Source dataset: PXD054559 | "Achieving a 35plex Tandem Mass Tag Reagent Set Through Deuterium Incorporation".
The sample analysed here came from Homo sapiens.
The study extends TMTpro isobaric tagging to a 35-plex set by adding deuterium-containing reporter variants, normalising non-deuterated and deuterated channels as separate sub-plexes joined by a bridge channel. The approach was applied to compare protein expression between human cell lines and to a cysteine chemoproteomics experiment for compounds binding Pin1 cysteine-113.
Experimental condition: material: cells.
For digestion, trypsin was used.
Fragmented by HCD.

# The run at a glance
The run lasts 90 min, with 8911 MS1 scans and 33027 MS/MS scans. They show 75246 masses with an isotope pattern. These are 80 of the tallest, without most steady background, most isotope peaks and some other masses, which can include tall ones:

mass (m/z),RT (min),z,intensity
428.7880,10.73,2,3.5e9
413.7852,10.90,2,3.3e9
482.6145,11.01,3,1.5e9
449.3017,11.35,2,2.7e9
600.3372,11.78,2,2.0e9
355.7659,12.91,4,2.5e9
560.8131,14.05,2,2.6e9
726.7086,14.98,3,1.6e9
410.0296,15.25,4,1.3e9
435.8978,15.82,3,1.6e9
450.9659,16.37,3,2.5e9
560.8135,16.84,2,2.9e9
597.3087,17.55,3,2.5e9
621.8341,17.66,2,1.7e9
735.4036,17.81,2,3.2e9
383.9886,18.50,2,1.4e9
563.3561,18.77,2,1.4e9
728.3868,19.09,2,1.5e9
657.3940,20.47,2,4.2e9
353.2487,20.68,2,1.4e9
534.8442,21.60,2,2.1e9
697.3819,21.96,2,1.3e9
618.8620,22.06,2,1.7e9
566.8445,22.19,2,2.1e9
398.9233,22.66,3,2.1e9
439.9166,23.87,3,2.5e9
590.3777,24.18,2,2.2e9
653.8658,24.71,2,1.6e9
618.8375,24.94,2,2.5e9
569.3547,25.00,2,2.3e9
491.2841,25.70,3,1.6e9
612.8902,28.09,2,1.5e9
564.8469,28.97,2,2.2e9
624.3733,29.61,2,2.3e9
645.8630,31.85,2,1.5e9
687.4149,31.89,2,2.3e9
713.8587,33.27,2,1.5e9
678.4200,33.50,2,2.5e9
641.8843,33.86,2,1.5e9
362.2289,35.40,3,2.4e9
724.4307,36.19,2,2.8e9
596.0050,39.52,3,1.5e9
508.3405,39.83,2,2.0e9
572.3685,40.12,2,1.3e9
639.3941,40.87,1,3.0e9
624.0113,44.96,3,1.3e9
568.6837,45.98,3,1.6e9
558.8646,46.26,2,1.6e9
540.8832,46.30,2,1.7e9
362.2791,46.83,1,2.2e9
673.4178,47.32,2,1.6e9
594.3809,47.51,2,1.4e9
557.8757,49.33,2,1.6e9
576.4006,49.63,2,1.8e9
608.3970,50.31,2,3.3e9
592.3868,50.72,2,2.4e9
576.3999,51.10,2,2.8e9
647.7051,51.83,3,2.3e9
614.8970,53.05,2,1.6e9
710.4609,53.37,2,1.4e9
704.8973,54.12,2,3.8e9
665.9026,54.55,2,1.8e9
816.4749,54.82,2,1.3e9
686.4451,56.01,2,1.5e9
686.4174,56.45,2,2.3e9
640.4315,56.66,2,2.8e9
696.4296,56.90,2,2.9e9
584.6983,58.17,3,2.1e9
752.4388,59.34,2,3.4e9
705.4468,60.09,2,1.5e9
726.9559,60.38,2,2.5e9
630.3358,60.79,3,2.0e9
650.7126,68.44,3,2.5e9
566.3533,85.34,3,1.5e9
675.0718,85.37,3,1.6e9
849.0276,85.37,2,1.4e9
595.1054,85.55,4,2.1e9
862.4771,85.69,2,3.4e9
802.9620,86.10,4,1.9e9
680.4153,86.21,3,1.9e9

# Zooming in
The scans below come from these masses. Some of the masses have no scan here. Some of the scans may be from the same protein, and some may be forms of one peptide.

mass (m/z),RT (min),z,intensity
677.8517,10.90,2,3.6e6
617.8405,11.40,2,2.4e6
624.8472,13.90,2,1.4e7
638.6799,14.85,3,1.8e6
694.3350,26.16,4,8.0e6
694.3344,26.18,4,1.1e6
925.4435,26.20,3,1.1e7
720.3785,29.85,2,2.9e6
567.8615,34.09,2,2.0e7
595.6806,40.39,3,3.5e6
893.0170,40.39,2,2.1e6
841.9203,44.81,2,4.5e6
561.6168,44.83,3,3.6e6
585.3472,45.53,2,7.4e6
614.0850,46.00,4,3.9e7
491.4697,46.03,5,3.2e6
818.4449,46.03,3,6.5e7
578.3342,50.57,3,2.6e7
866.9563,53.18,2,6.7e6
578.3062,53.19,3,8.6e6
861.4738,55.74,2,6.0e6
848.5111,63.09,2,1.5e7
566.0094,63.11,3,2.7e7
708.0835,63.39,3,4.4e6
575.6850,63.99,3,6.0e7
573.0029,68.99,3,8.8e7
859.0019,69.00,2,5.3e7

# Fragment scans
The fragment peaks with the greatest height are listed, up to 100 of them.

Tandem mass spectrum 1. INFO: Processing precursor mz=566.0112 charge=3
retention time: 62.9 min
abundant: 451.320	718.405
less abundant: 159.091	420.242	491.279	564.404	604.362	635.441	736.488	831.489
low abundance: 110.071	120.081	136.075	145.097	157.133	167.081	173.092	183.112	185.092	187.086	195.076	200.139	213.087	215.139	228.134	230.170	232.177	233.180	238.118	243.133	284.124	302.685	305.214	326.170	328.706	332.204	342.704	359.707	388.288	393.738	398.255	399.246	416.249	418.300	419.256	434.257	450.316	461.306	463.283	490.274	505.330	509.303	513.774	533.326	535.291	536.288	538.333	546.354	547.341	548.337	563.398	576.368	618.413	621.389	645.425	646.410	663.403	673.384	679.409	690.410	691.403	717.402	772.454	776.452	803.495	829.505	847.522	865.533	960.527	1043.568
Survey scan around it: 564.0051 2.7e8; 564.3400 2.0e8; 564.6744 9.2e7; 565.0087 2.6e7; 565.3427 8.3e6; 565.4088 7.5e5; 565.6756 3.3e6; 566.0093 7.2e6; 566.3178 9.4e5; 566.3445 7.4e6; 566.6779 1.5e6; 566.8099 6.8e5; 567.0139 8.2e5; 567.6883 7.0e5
Proposed sequence: [TMTpro]-DALNIETAIK[TMTpro]
Chance of being right: 0.99
Peak assignments:
- TA-CO internal, 145.10
- TA internal, 173.09
- LN-CO internal, 200.14
- IE-CO internal, 215.14
- LN internal, 228.13
- IE internal, 243.13
- cleaved tag, 305.21
- b_1, 420.24
- y_1, 451.32
- a_2, 463.28
- b_2, 491.28
- y_2, 564.40
- a_3, 576.37
- b_3, 604.36
- y_3-NH3, 618.41
- y_3, 635.44
- a_4, 690.41
- b_4, 718.41
- y_4, 736.49
- a_5, 803.50
- b_5, 831.49
- y_5-H2O, 847.52
- y_5, 865.53
- b_6, 960.53
- b_7-H2O, 1043.57

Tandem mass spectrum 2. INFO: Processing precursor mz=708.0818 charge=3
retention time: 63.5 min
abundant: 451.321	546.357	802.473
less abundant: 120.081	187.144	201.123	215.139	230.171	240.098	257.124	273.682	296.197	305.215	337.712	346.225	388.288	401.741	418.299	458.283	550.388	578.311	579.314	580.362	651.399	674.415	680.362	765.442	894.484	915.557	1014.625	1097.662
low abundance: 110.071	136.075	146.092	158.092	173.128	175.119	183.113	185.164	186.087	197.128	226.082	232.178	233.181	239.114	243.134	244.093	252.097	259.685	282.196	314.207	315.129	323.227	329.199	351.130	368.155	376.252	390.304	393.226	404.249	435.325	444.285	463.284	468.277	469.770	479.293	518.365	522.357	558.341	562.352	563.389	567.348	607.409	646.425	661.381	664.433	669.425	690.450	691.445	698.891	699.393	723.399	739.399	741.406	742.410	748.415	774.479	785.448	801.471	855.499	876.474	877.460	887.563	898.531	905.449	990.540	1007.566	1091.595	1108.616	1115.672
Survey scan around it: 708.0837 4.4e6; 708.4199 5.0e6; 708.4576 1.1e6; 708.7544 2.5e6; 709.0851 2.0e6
Proposed sequence: [TMTpro]-LQQQIVTIENAEK[TMTpro]
Chance of being right: 0.99
Peak assignments:
- NA-CO internal, 158.09
- VT-CO internal, 173.13
- VT-H2O internal, 183.11
- NA internal, 186.09
- TI-CO internal, 187.14
- TI-H2O internal, 197.13
- VT internal, 201.12
- TI internal, 215.14
- EN-H2O internal, 226.08
- IE internal, 243.13
- EN internal, 244.09
- QQ internal, 257.12
- IVT-H2O internal, 296.20
- cleaved tag, 305.22
- IVT internal, 314.21
- ENA internal, 315.13
- a_1, 390.30
- b_1, 418.30
- y_1, 451.32
- a_2, 518.37
- b_2, 546.36
- y_2-H2O, 562.35
- y_2, 580.36
- a_3, 646.43
- y_3, 651.40
- b_3, 674.42
- y_4-NH3, 748.42
- y_4, 765.44
- a_4, 774.48
- b_4-NH3, 785.45
- b_4, 802.47
- y_5-H2O, 876.47
- y_5-NH3, 877.46
- a_5, 887.56
- y_5, 894.48
- b_5-NH3, 898.53
- b_5, 915.56
- y_6-NH3, 990.54
- y_6, 1007.57
- b_6, 1014.63
- y_7-NH3, 1091.60
- b_7-H2O, 1097.66
- y_7, 1108.62
- b_7, 1115.67

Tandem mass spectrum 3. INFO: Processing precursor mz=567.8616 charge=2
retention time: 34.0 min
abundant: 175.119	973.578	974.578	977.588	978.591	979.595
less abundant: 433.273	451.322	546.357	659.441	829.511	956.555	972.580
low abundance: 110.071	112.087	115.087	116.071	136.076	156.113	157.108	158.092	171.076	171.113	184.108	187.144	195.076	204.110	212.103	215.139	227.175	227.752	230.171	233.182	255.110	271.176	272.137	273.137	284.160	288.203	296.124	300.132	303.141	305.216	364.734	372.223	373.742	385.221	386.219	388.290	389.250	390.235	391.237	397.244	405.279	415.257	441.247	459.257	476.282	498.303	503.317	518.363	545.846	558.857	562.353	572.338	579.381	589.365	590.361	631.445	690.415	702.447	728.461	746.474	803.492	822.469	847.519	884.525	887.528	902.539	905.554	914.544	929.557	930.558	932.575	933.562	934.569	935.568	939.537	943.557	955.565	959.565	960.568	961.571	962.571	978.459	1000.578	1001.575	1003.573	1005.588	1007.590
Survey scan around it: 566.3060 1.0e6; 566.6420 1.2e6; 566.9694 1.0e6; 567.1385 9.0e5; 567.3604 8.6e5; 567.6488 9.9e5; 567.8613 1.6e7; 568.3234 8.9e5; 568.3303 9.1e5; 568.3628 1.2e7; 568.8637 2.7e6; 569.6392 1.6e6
Proposed sequence: [TMTpro]-QIISTIR
Chance of being right: 0.99
Peak assignments:
- imm. R-NH3, 112.09
- y_1-H2O, 157.11
- y_1-NH3, 158.09
- y_1, 175.12
- y_2-NH3, 271.18
- y_2, 288.20
- cleaved tag, 305.22
- y_3-NH3, 372.22
- y_3, 389.25
- a_1, 405.28
- IIST internal, 415.26
- b_1, 433.27
- y_4-NH3, 459.26
- y_4, 476.28
- a_2, 518.36
- b_2, 546.36
- parent-H2O^2, 558.86
- y_5-NH3, 572.34
- y_5, 589.37
- a_3, 631.45
- b_3, 659.44
- y_6, 702.45
- b_4-H2O, 728.46
- b_4, 746.47
- b_5-H2O, 829.51
- b_5, 847.52

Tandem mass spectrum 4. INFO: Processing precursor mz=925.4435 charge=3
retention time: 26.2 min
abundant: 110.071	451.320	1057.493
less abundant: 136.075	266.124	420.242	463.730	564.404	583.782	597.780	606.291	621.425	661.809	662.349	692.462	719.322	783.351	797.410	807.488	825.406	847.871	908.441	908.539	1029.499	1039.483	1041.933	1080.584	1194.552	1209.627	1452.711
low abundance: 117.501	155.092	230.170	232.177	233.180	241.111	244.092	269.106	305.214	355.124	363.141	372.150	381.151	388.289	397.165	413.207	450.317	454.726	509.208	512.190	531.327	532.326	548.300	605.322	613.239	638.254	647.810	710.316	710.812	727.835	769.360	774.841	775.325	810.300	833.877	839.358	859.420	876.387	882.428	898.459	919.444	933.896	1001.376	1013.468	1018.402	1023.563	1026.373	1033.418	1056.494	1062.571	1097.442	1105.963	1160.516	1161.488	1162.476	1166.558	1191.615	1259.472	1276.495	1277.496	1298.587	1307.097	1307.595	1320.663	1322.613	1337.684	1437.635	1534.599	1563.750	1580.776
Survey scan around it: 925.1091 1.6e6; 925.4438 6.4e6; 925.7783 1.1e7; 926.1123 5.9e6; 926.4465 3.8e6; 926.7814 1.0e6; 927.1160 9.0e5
Proposed sequence: [TMTpro]-DQGGYTMHQDQEGDTDAGLK[TMTpro]
Chance of being right: 0.99
Peak assignments:
- imm. H, 110.07
- imm. Y, 136.08
- MH-CO internal, 241.11
- QD internal, 244.09
- HQ internal, 266.12
- MH internal, 269.11
- cleaved tag, 305.21
- QDQ internal, 372.15
- HQD internal, 381.15
- MHQ internal, 397.17
- b_1, 420.24
- y_1, 451.32
- HQDQ internal, 509.21
- MHQD internal, 512.19
- b_2, 548.30
- y_2, 564.40
- b_8^2, 597.78
- b_3, 605.32
- y_3, 621.43
- b_9^2, 661.81
- b_4, 662.35
- y_4, 692.46
- b_10-H2O^2, 710.32
- b_10-NH3^2, 710.81
- b_10^2, 719.32
- b_11-NH3^2, 774.84
- b_11^2, 783.35
- a_5, 797.41
- y_5, 807.49
- b_5, 825.41
- b_12-NH3^2, 839.36
- b_12^2, 847.87
- y_13^2, 859.42
- b_13^2, 876.39
- b_6-H2O, 908.44
- y_6, 908.54
- parent-H2O^3, 919.44
- b_14^2, 933.90
- y_7, 1023.56
- a_7, 1029.50
- b_16-NH3^2, 1033.42
- b_7-H2O, 1039.48
- b_16^2, 1041.93
- b_7, 1057.49
- y_8-H2O, 1062.57
- y_8, 1080.58
- b_18-NH3^2, 1097.44
- b_18^2, 1105.96
- a_8, 1166.56
- y_9-H2O, 1191.62
- b_8, 1194.55
- y_9, 1209.63
- y_10-NH3, 1320.66
- b_9, 1322.61
- y_10, 1337.68
- b_10, 1437.64
- y_11, 1452.71
- y_12-NH3, 1563.75
- y_12, 1580.78

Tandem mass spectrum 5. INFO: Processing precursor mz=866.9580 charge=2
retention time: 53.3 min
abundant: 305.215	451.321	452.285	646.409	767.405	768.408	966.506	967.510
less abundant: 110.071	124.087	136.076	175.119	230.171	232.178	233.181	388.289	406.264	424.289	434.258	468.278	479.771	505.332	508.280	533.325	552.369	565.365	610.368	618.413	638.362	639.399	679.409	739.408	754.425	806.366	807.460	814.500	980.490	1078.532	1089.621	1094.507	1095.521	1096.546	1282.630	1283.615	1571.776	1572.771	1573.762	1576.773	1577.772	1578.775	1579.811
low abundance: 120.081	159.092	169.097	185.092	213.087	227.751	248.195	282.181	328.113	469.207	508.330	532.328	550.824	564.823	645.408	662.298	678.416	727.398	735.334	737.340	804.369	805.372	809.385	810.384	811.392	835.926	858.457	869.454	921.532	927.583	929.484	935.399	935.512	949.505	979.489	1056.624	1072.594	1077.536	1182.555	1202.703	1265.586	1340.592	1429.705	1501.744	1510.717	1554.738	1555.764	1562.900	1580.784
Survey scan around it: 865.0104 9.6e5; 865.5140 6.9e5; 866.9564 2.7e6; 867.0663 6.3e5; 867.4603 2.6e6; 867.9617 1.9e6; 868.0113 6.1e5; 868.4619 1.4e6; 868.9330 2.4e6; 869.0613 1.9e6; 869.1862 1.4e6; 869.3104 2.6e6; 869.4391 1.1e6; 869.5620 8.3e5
Proposed sequence: [TMTpro]-FWEPDDSTK[TMTpro]
Chance of being right: 0.99
Peak assignments:
- imm. F, 120.08
- imm. W, 159.09
- cleaved tag, 305.22
- PDD internal, 328.11
- a_1, 424.29
- y_1, 451.32
- b_1, 452.29
- y_2, 552.37
- a_2, 610.37
- b_2, 638.36
- y_3, 639.40
- a_3, 739.41
- y_4, 754.43
- b_3, 767.41
- y_5, 869.45
- y_6, 966.51
- y_6 13C, 967.51
- b_5, 979.49
- y_7-H2O, 1077.54
- y_7-NH3, 1078.53
- b_6, 1094.51

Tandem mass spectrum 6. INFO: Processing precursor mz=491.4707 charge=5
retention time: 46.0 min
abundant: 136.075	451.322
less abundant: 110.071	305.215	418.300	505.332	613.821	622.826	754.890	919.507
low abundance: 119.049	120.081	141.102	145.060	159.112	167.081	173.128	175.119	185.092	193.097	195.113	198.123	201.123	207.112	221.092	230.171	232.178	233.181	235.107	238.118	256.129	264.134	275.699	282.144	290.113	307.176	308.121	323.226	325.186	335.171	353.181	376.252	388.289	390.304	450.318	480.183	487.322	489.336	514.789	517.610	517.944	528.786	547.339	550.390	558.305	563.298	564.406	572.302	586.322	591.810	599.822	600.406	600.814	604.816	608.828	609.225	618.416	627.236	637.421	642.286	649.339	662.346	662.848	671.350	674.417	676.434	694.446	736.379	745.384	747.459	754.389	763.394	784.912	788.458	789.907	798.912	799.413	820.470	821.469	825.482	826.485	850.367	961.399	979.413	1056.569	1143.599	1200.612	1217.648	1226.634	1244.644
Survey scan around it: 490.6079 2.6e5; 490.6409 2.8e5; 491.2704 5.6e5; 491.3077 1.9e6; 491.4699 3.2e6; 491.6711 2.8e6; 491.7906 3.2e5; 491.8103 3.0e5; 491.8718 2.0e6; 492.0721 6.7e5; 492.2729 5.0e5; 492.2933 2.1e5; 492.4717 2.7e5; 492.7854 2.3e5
Proposed sequence: [TMTpro]-LSLEGDHSTPPSAYGSVK[TMTpro]
Chance of being right: 0.99
Peak assignments:
- imm. H, 110.07
- imm. Y, 136.08
- GS internal, 145.06
- PS-H2O internal, 167.08
- SL-CO internal, 173.13
- PS internal, 185.09
- YG-CO internal, 193.10
- PP internal, 195.11
- SL internal, 201.12
- AY-CO internal, 207.11
- YG internal, 221.09
- AY internal, 235.11
- PSA-H2O internal, 238.12
- PSA internal, 256.13
- PPS-H2O internal, 264.13
- y_2^2, 275.70
- PPS internal, 282.14
- cleaved tag, 305.22
- PPSA internal, 353.18
- a_1, 390.30
- b_1, 418.30
- y_1, 451.32
- b_2-H2O, 487.32
- b_2, 505.33
- b_7^2, 528.79
- y_2, 550.39
- b_8-H2O^2, 563.30
- b_8^2, 572.30
- b_3-H2O, 600.41
- b_9-H2O^2, 613.82
- b_3, 618.42
- b_9^2, 622.83
- y_3, 637.42
- b_10-H2O^2, 662.35
- b_10-H2O^2 13C, 662.85
- b_10^2, 671.35
- y_4-H2O, 676.43
- y_4, 694.45
- b_4, 747.46
- b_12-H2O^2, 754.39
- b_12-H2O^2 13C, 754.89
- b_12^2, 763.39
- b_13-H2O^2, 789.91
- b_13^2, 798.91
- b_13^2 13C, 799.41
- b_6, 919.51
- b_7, 1056.57
- b_8, 1143.60
- b_9-H2O, 1226.63
- b_9, 1244.64

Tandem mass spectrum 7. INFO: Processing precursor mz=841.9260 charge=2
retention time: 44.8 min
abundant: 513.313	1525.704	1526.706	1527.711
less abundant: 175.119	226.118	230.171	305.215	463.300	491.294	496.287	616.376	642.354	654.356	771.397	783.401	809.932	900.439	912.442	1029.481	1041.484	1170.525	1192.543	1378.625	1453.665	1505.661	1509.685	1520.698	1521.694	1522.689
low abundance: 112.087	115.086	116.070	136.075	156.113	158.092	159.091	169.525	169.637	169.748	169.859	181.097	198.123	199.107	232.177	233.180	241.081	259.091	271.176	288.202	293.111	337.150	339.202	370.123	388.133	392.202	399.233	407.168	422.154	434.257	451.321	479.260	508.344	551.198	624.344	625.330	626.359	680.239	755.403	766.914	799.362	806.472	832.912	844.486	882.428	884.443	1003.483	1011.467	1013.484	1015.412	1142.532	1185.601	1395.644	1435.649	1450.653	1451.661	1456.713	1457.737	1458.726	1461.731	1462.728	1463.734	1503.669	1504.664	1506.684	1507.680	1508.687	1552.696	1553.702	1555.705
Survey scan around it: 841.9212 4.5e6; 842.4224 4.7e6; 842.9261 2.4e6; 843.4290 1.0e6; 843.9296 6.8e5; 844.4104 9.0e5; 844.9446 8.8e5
Proposed sequence: [TMTpro]-WYEEEEPQLR
Chance of being right: 0.90
Peak assignments:
- imm. R-NH3, 112.09
- imm. Y, 136.08
- y_1-NH3, 158.09
- imm. W, 159.09
- y_1, 175.12
- PQ-CO internal, 198.12
- PQ internal, 226.12
- EE-H2O internal, 241.08
- EE internal, 259.09
- y_2-NH3, 271.18
- y_2, 288.20
- YE internal, 293.11
- cleaved tag, 305.22
- PQL internal, 339.20
- EEE-H2O internal, 370.12
- EEE internal, 388.13
- y_3-NH3, 399.23
- YEE internal, 422.15
- a_1, 463.30
- b_1, 491.29
- y_4-NH3, 496.29
- y_4, 513.31
- YEEE internal, 551.20
- y_5-H2O, 624.34
- y_5-NH3, 625.33
- a_2, 626.36
- y_5, 642.35
- b_2, 654.36
- a_3, 755.40
- y_6, 771.40
- b_3, 783.40
- parent-H2O^2, 832.91
- y_7-H2O, 882.43
- a_4, 884.44
- y_7, 900.44
- b_4, 912.44
- y_8-H2O, 1011.47
- a_5, 1013.48
- y_8, 1029.48
- b_5, 1041.48
- a_6, 1142.53
- b_6, 1170.53
- y_9, 1192.54
- b_8, 1395.64

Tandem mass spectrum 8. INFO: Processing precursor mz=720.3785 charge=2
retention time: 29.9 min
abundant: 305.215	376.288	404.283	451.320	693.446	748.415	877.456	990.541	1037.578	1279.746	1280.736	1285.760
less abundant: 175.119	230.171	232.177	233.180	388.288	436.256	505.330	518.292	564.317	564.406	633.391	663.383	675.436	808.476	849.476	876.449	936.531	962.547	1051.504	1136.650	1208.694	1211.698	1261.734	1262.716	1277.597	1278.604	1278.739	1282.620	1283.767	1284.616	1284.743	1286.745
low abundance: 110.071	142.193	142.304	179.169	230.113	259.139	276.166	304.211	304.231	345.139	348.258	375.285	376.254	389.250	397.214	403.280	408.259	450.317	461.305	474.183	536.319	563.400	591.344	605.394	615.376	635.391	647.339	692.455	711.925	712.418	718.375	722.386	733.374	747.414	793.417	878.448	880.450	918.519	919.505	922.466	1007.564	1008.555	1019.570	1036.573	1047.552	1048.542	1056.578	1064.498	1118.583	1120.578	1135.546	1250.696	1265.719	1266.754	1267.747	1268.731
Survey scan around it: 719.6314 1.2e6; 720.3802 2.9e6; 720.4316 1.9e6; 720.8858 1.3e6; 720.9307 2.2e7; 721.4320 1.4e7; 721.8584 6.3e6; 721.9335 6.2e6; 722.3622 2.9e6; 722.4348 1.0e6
Proposed sequence: [TMTpro]-ASQMAEEITR
Chance of being right: 0.90
Peak assignments:
- y_1, 175.12
- y_2-NH3, 259.14
- y_2, 276.17
- cleaved tag, 305.22
- a_1, 348.26
- b_1, 376.25
- y_3, 389.25
- y_4, 518.29
- b_3, 591.34
- y_5, 647.34
- y_6, 718.38
- b_4, 722.39
- b_5, 793.42
- b_6, 922.47
- b_7, 1051.50
- y_9, 1064.50
Probably mixed in: [TMTpro]-VTQDELK[TMTpro], charge 2, m/z 720.93; its peaks: y_1 451.32, b_2 505.33, y_2 564.41, b_3 633.39, y_3 693.45, b_4 748.42, y_4 808.48, b_5 877.46, y_5 936.53, b_6 990.54, y_6 1037.58

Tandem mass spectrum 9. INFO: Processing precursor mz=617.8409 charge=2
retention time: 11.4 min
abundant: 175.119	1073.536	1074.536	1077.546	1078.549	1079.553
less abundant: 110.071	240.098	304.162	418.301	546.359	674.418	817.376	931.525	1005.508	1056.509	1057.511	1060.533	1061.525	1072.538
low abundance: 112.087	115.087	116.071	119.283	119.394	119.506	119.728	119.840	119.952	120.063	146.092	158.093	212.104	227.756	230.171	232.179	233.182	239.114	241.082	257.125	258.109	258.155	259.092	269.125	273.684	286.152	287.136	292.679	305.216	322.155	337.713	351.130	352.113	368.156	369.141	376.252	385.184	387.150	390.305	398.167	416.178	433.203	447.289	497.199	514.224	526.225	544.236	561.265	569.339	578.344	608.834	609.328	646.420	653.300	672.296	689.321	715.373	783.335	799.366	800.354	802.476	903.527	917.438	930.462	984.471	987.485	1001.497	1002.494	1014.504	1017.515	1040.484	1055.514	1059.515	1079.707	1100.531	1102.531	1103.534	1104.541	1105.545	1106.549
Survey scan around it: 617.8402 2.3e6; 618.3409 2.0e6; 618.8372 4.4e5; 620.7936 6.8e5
Proposed sequence: [TMTpro]-LQQQEER
Chance of being right: 0.99
Peak assignments:
- imm. R-NH3, 112.09
- y_1-NH3, 158.09
- y_1, 175.12
- y_2-H2O, 286.15
- y_2-NH3, 287.14
- y_2, 304.16
- cleaved tag, 305.22
- QEE-H2O internal, 369.14
- QQQ internal, 385.18
- QEE internal, 387.15
- a_1, 390.31
- y_3-NH3, 416.18
- b_1, 418.30
- y_3, 433.20
- QQQE internal, 514.22
- y_4-NH3, 544.24
- b_2, 546.36
- y_4, 561.27
- parent-H2O^2, 608.83
- parent-NH3^2, 609.33
- a_3, 646.42
- y_5-NH3, 672.30
- b_3, 674.42
- y_5, 689.32
- y_6-H2O, 799.37
- y_6-NH3, 800.35
- b_4, 802.48
- y_6, 817.38
- a_5, 903.53
- b_5, 931.53

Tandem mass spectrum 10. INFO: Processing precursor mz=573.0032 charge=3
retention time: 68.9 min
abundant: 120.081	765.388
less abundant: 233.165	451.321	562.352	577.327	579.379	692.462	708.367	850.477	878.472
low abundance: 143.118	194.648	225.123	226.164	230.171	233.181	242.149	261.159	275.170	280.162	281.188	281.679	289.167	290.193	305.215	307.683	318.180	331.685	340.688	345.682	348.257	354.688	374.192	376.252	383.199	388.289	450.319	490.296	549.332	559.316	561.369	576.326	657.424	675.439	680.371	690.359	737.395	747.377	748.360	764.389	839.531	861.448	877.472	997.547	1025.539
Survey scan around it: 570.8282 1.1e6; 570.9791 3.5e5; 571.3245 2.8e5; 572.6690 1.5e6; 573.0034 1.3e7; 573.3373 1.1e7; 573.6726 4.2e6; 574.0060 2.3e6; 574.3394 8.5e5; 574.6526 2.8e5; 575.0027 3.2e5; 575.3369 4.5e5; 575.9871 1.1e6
Proposed sequence: [TMTpro]-ANSMGLFLQK[TMTpro]
Chance of being right: 0.99
Peak assignments:
- imm. F, 120.08
- y_1^2, 226.16
- LF-CO internal, 233.17
- LQ internal, 242.15
- LF internal, 261.16
- y_2-NH3^2, 281.68
- y_2^2, 290.19
- cleaved tag, 305.22
- GLF internal, 318.18
- a_1, 348.26
- b_1, 376.25
- y_1, 451.32
- b_2, 490.30
- a_3, 549.33
- b_3-H2O, 559.32
- y_2-H2O, 561.37
- y_2-NH3, 562.35
- b_3, 577.33
- y_2, 579.38
- y_3-NH3, 675.44
- a_4, 680.37
- b_4-H2O, 690.36
- y_3, 692.46
- b_4, 708.37
- a_5, 737.40
- b_5-H2O, 747.38
- b_5-NH3, 748.36
- b_5, 765.39
- y_4, 839.53
- a_6, 850.48
- b_6-NH3, 861.45
- b_6, 878.47
- a_7, 997.55
- b_7, 1025.54

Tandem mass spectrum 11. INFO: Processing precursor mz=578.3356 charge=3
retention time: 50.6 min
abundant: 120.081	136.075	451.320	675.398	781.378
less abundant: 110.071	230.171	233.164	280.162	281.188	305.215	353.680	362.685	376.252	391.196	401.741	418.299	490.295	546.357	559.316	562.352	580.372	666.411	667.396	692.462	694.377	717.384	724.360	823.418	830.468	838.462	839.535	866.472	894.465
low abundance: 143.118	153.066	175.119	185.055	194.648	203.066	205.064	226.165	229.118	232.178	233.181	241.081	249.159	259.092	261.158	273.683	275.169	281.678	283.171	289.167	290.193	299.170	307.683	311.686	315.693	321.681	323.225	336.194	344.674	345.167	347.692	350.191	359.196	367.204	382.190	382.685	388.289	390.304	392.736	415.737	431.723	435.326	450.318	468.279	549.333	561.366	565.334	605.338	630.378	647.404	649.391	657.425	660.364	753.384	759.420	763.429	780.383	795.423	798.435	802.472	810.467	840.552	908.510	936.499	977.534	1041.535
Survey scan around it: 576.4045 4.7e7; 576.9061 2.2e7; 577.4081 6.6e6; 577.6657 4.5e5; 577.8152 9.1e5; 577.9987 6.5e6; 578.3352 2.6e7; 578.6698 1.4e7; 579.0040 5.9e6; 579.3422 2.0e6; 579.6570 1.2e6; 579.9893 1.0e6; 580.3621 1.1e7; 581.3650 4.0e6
Compared with scan 10, this peptide measures about 16.00 Da heavier. Recurring here: scan 10's b_1, b_2, y_1, y_1^2, y_2^2, y_3 and y_4. Shifted by that mass: that scan's b_4 to 724.36, b_5 to 781.38, b_6 to 894.47, b_7 to 1041.54.
Proposed sequence: [TMTpro]-ANSM[Oxidation]GLFLQK[TMTpro]
Chance of being right: 0.99
Peak assignments:
- imm. F, 120.08
- y_1^2, 226.17
- y_2-NH3^2, 281.68
- y_2^2, 290.19
- cleaved tag, 305.22
- b_1, 376.25
- y_1, 451.32
- b_2, 490.30
- a_3, 549.33
- b_3-H2O, 559.32
- y_2-H2O, 561.37
- y_2-NH3, 562.35
- b_4-CH4SO, 660.36
- y_3, 692.46
- b_5-CH4SO, 717.38
- b_4, 724.36
- a_5, 753.38
- b_5, 781.38
- b_6-CH4SO, 830.47
- y_4, 839.54
- a_6, 866.47
- b_6, 894.47
- b_7-CH4SO, 977.53
- b_7, 1041.54

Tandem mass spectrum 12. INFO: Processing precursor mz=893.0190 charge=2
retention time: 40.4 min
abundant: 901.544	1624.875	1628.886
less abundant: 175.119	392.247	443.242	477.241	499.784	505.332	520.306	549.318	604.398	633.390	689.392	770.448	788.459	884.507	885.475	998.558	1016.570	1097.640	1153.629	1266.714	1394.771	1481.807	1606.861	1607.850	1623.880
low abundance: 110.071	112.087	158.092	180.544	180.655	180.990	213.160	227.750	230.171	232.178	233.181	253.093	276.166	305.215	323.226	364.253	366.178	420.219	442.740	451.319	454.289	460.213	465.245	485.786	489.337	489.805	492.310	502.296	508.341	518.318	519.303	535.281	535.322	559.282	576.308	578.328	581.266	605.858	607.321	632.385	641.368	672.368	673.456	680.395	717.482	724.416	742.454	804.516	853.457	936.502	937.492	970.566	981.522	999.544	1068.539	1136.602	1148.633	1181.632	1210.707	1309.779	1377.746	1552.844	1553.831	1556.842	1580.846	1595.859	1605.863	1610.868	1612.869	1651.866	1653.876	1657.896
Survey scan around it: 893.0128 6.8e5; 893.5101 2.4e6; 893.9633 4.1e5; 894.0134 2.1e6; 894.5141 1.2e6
Proposed sequence: [TMTpro]-SLVLSQESEGK[TMTpro]
Chance of being right: 0.90
Peak assignments:
- cleaved tag, 305.22
- a_1, 364.25
- b_1, 392.25
- y_1, 451.32
- b_2, 505.33
- y_2, 508.34
- b_3, 604.40
- b_4, 717.48
- y_4, 724.42
- b_5, 804.52
- y_5, 853.46
- parent-NH3^2, 884.51
- y_6, 981.52
- y_7, 1068.54
- y_8, 1181.63

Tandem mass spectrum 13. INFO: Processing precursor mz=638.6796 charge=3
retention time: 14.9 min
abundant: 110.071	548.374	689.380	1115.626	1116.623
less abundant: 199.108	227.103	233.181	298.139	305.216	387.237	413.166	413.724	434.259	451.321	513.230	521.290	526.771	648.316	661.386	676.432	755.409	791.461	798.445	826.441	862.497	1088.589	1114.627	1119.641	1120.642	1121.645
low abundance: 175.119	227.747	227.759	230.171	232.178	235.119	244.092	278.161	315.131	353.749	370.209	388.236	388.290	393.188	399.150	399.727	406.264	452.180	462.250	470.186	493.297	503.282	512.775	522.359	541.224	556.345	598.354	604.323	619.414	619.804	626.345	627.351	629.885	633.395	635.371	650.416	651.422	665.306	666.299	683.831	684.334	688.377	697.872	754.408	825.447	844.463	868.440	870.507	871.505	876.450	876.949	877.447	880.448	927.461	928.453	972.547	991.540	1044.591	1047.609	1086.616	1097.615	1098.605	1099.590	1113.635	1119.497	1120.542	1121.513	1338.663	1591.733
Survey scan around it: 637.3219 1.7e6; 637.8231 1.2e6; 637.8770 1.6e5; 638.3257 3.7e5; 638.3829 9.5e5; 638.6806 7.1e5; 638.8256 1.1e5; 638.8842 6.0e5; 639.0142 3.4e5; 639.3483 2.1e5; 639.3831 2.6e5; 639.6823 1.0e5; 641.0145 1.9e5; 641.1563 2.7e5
Proposed sequence: [TMTpro]-ESPAHPEADGAPK[TMTpro]
Chance of being right: 0.99
Peak assignments:
- imm. H, 110.07
- PE-CO internal, 199.11
- PE internal, 227.10
- HP internal, 235.12
- ADG internal, 244.09
- PEA internal, 298.14
- cleaved tag, 305.22
- ADGA internal, 315.13
- SPAH internal, 393.19
- a_1, 406.26
- PEAD internal, 413.17
- b_5^2, 413.72
- b_1, 434.26
- y_1, 451.32
- b_6^2, 462.25
- PEADG internal, 470.19
- a_2, 493.30
- b_2-H2O, 503.28
- b_2, 521.29
- b_7^2, 526.77
- PEADGA internal, 541.22
- y_2, 548.37
- y_9-H2O^2, 604.32
- y_3, 619.41
- b_9^2, 619.80
- b_10^2, 648.32
- a_4, 661.39
- y_4, 676.43
- b_11^2, 683.83
- b_11^2 13C, 684.33
- b_4, 689.38
- y_5, 791.46
- a_5, 798.45
- b_5, 826.44
- y_6, 862.50
- y_7, 991.54
- y_8, 1088.59

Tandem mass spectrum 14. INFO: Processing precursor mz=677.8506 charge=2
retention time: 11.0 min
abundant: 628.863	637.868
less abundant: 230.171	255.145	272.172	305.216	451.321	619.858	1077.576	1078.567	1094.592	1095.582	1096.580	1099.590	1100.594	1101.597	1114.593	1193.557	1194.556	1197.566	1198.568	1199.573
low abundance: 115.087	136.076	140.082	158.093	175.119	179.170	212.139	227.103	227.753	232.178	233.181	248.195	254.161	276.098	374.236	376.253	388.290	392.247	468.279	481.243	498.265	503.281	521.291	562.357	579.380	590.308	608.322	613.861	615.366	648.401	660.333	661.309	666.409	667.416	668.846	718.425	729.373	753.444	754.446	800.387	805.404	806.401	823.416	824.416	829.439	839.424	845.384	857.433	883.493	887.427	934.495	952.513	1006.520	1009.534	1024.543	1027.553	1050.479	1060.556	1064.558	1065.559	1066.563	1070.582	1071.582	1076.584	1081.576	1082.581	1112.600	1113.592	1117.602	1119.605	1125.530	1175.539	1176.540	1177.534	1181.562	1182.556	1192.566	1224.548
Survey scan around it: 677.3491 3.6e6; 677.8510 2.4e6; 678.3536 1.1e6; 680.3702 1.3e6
Proposed sequence: [TMTpro]-YSSSQPEPR
Chance of being right: 0.90
Peak assignments:
- imm. Y, 136.08
- y_1-NH3, 158.09
- y_1, 175.12
- y_2-H2O, 254.16
- y_2-NH3, 255.15
- y_2, 272.17
- cleaved tag, 305.22
- b_1, 468.28
- y_4-NH3, 481.24
- y_4, 498.27
- y_5-H2O, 608.32
- parent-H2O^2, 668.85
- b_4, 729.37
- y_7, 800.39
- a_5, 829.44
- b_5-H2O, 839.42
- b_5, 857.43
- y_8, 887.43

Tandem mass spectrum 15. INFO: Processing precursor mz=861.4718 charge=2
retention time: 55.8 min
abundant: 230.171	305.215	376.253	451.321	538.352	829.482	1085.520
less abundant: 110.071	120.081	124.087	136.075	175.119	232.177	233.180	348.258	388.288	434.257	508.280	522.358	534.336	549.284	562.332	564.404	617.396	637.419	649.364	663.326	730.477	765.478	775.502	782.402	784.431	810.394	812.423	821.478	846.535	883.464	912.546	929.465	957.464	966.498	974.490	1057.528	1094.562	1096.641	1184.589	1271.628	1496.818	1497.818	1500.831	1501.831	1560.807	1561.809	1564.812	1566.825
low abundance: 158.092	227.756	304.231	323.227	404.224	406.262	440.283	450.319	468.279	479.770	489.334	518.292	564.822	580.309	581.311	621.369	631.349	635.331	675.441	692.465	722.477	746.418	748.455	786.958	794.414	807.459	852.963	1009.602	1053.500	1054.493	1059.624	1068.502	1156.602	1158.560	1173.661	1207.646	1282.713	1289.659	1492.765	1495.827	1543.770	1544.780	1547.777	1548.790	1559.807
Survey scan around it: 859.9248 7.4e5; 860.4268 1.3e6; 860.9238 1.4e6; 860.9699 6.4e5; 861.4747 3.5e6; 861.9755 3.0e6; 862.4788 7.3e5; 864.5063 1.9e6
Proposed sequence: [TMTpro]-EDNFFQVSK[TMTpro]
Chance of being right: 0.99
Peak assignments:
- imm. F, 120.08
- cleaved tag, 305.22
- a_1, 406.26
- b_1, 434.26
- y_1, 451.32
- y_2, 538.35
- b_2, 549.28
- a_3, 635.33
- y_3, 637.42
- b_3, 663.33
- y_4-NH3, 748.46
- y_4, 765.48
- a_4, 782.40
- b_4, 810.39
- parent-NH3^2, 852.96
- y_5, 912.55
- a_5, 929.47
- b_5, 957.46
- a_6, 1057.53
- y_6, 1059.62
- b_6-NH3, 1068.50
- b_6, 1085.52
- a_7, 1156.60
- y_7, 1173.66
- b_7, 1184.59
- b_8, 1271.63

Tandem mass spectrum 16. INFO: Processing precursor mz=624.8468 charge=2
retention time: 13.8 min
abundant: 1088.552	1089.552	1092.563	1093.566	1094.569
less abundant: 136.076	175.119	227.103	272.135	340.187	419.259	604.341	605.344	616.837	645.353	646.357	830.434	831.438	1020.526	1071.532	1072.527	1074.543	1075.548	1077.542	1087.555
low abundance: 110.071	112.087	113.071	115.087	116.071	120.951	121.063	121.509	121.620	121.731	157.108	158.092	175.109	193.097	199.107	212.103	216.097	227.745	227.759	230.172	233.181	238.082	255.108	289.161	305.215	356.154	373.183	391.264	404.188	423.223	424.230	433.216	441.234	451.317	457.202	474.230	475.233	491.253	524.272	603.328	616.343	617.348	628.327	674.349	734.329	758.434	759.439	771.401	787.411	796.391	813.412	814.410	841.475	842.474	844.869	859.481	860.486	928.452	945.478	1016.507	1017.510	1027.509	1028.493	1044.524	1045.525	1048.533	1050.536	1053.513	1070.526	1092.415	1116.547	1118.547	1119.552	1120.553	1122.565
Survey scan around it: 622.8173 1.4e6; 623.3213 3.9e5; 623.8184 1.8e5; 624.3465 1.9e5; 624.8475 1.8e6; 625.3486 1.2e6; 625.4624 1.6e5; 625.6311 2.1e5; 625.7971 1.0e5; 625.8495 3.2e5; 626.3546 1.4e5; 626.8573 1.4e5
Proposed sequence: [TMTpro]-NPEITTNR
Chance of being right: 0.99
Peak assignments:
- imm. R-NH3, 112.09
- y_1-H2O, 157.11
- y_1-NH3, 158.09
- y_1, 175.12
- y_2-NH3, 272.14
- y_2, 289.16
- cleaved tag, 305.22
- y_3-NH3, 373.18
- a_1, 391.26
- b_1, 419.26
- y_4-NH3, 474.23
- y_4, 491.25
- y_5, 604.34
- a_3, 617.35
- b_3-NH3, 628.33
- b_3, 645.35
- b_4, 758.43
- y_7-NH3, 813.41
- y_7, 830.43
- b_5-H2O, 841.48
- b_5, 859.48

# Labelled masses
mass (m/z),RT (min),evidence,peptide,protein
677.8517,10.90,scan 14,[TMTpro]-YSSSQPEPR,CHEK1
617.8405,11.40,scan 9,[TMTpro]-LQQQEER,AKAP17A
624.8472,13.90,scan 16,[TMTpro]-NPEITTNR,WASL
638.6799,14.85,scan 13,[TMTpro]-ESPAHPEADGAPK[TMTpro],AKAP17A
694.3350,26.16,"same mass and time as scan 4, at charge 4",[TMTpro]-DQGGYTMHQDQEGDTDAGLK[TMTpro],MAPT
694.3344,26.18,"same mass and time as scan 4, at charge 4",[TMTpro]-DQGGYTMHQDQEGDTDAGLK[TMTpro],MAPT
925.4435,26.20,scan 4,[TMTpro]-DQGGYTMHQDQEGDTDAGLK[TMTpro],MAPT
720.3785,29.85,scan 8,[TMTpro]-ASQMAEEITR,CEP83
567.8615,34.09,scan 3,[TMTpro]-QIISTIR,FDFT1
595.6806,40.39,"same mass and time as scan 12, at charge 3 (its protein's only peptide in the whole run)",[TMTpro]-SLVLSQESEGK[TMTpro],CDAN1 (rests on one peptide)
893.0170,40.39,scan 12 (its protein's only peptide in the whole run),[TMTpro]-SLVLSQESEGK[TMTpro],CDAN1 (rests on one peptide)
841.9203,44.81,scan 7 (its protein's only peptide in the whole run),[TMTpro]-WYEEEEPQLR,NME6 (rests on one peptide)
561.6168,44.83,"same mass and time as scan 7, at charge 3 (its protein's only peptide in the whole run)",[TMTpro]-WYEEEEPQLR,NME6 (rests on one peptide)
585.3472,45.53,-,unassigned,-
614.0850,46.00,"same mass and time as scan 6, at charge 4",[TMTpro]-LSLEGDHSTPPSAYGSVK[TMTpro],ANXA2 (or a close relative)
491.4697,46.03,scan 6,[TMTpro]-LSLEGDHSTPPSAYGSVK[TMTpro],ANXA2 (or a close relative)
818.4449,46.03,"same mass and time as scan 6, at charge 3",[TMTpro]-LSLEGDHSTPPSAYGSVK[TMTpro],ANXA2 (or a close relative)
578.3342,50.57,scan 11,[TMTpro]-ANSM[Oxidation]GLFLQK[TMTpro],FDFT1
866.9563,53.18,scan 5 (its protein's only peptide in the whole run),[TMTpro]-FWEPDDSTK[TMTpro],PUM2 (rests on one peptide)
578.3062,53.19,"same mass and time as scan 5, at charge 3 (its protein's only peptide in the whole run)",[TMTpro]-FWEPDDSTK[TMTpro],PUM2 (rests on one peptide)
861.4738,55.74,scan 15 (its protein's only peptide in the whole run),[TMTpro]-EDNFFQVSK[TMTpro],RFK (rests on one peptide)
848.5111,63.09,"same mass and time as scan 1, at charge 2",[TMTpro]-DALNIETAIK[TMTpro],ANXA2 (or a close relative)
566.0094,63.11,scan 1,[TMTpro]-DALNIETAIK[TMTpro],ANXA2 (or a close relative)
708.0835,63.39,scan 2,[TMTpro]-LQQQIVTIENAEK[TMTpro],CEP83
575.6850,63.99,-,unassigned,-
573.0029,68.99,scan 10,[TMTpro]-ANSMGLFLQK[TMTpro],FDFT1
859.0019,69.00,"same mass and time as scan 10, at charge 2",[TMTpro]-ANSMGLFLQK[TMTpro],FDFT1

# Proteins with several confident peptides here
- Scans 1 and 6: 2 peptides of Annexin A2 (ANXA2, P07355). These scans cover residues 11-28 and 38-47 of its 339 residues. Each could also come from a close relative.
- Scans 2 and 8: 2 peptides of Centrosomal protein of 83 kDa (CEP83, Q9Y592). These scans cover residues 432-441 and 451-463 of its 701 residues.
- Scans 3, 10 and 11: 2 peptides of Squalene synthase (FDFT1, P37268). These scans cover residues 204-213 and 361-367 of its 417 residues.
- Scans 9 and 13: 2 peptides of A-kinase anchor protein 17A (AKAP17A, Q02040). These scans cover residues 400-406 and 498-510 of its 695 residues.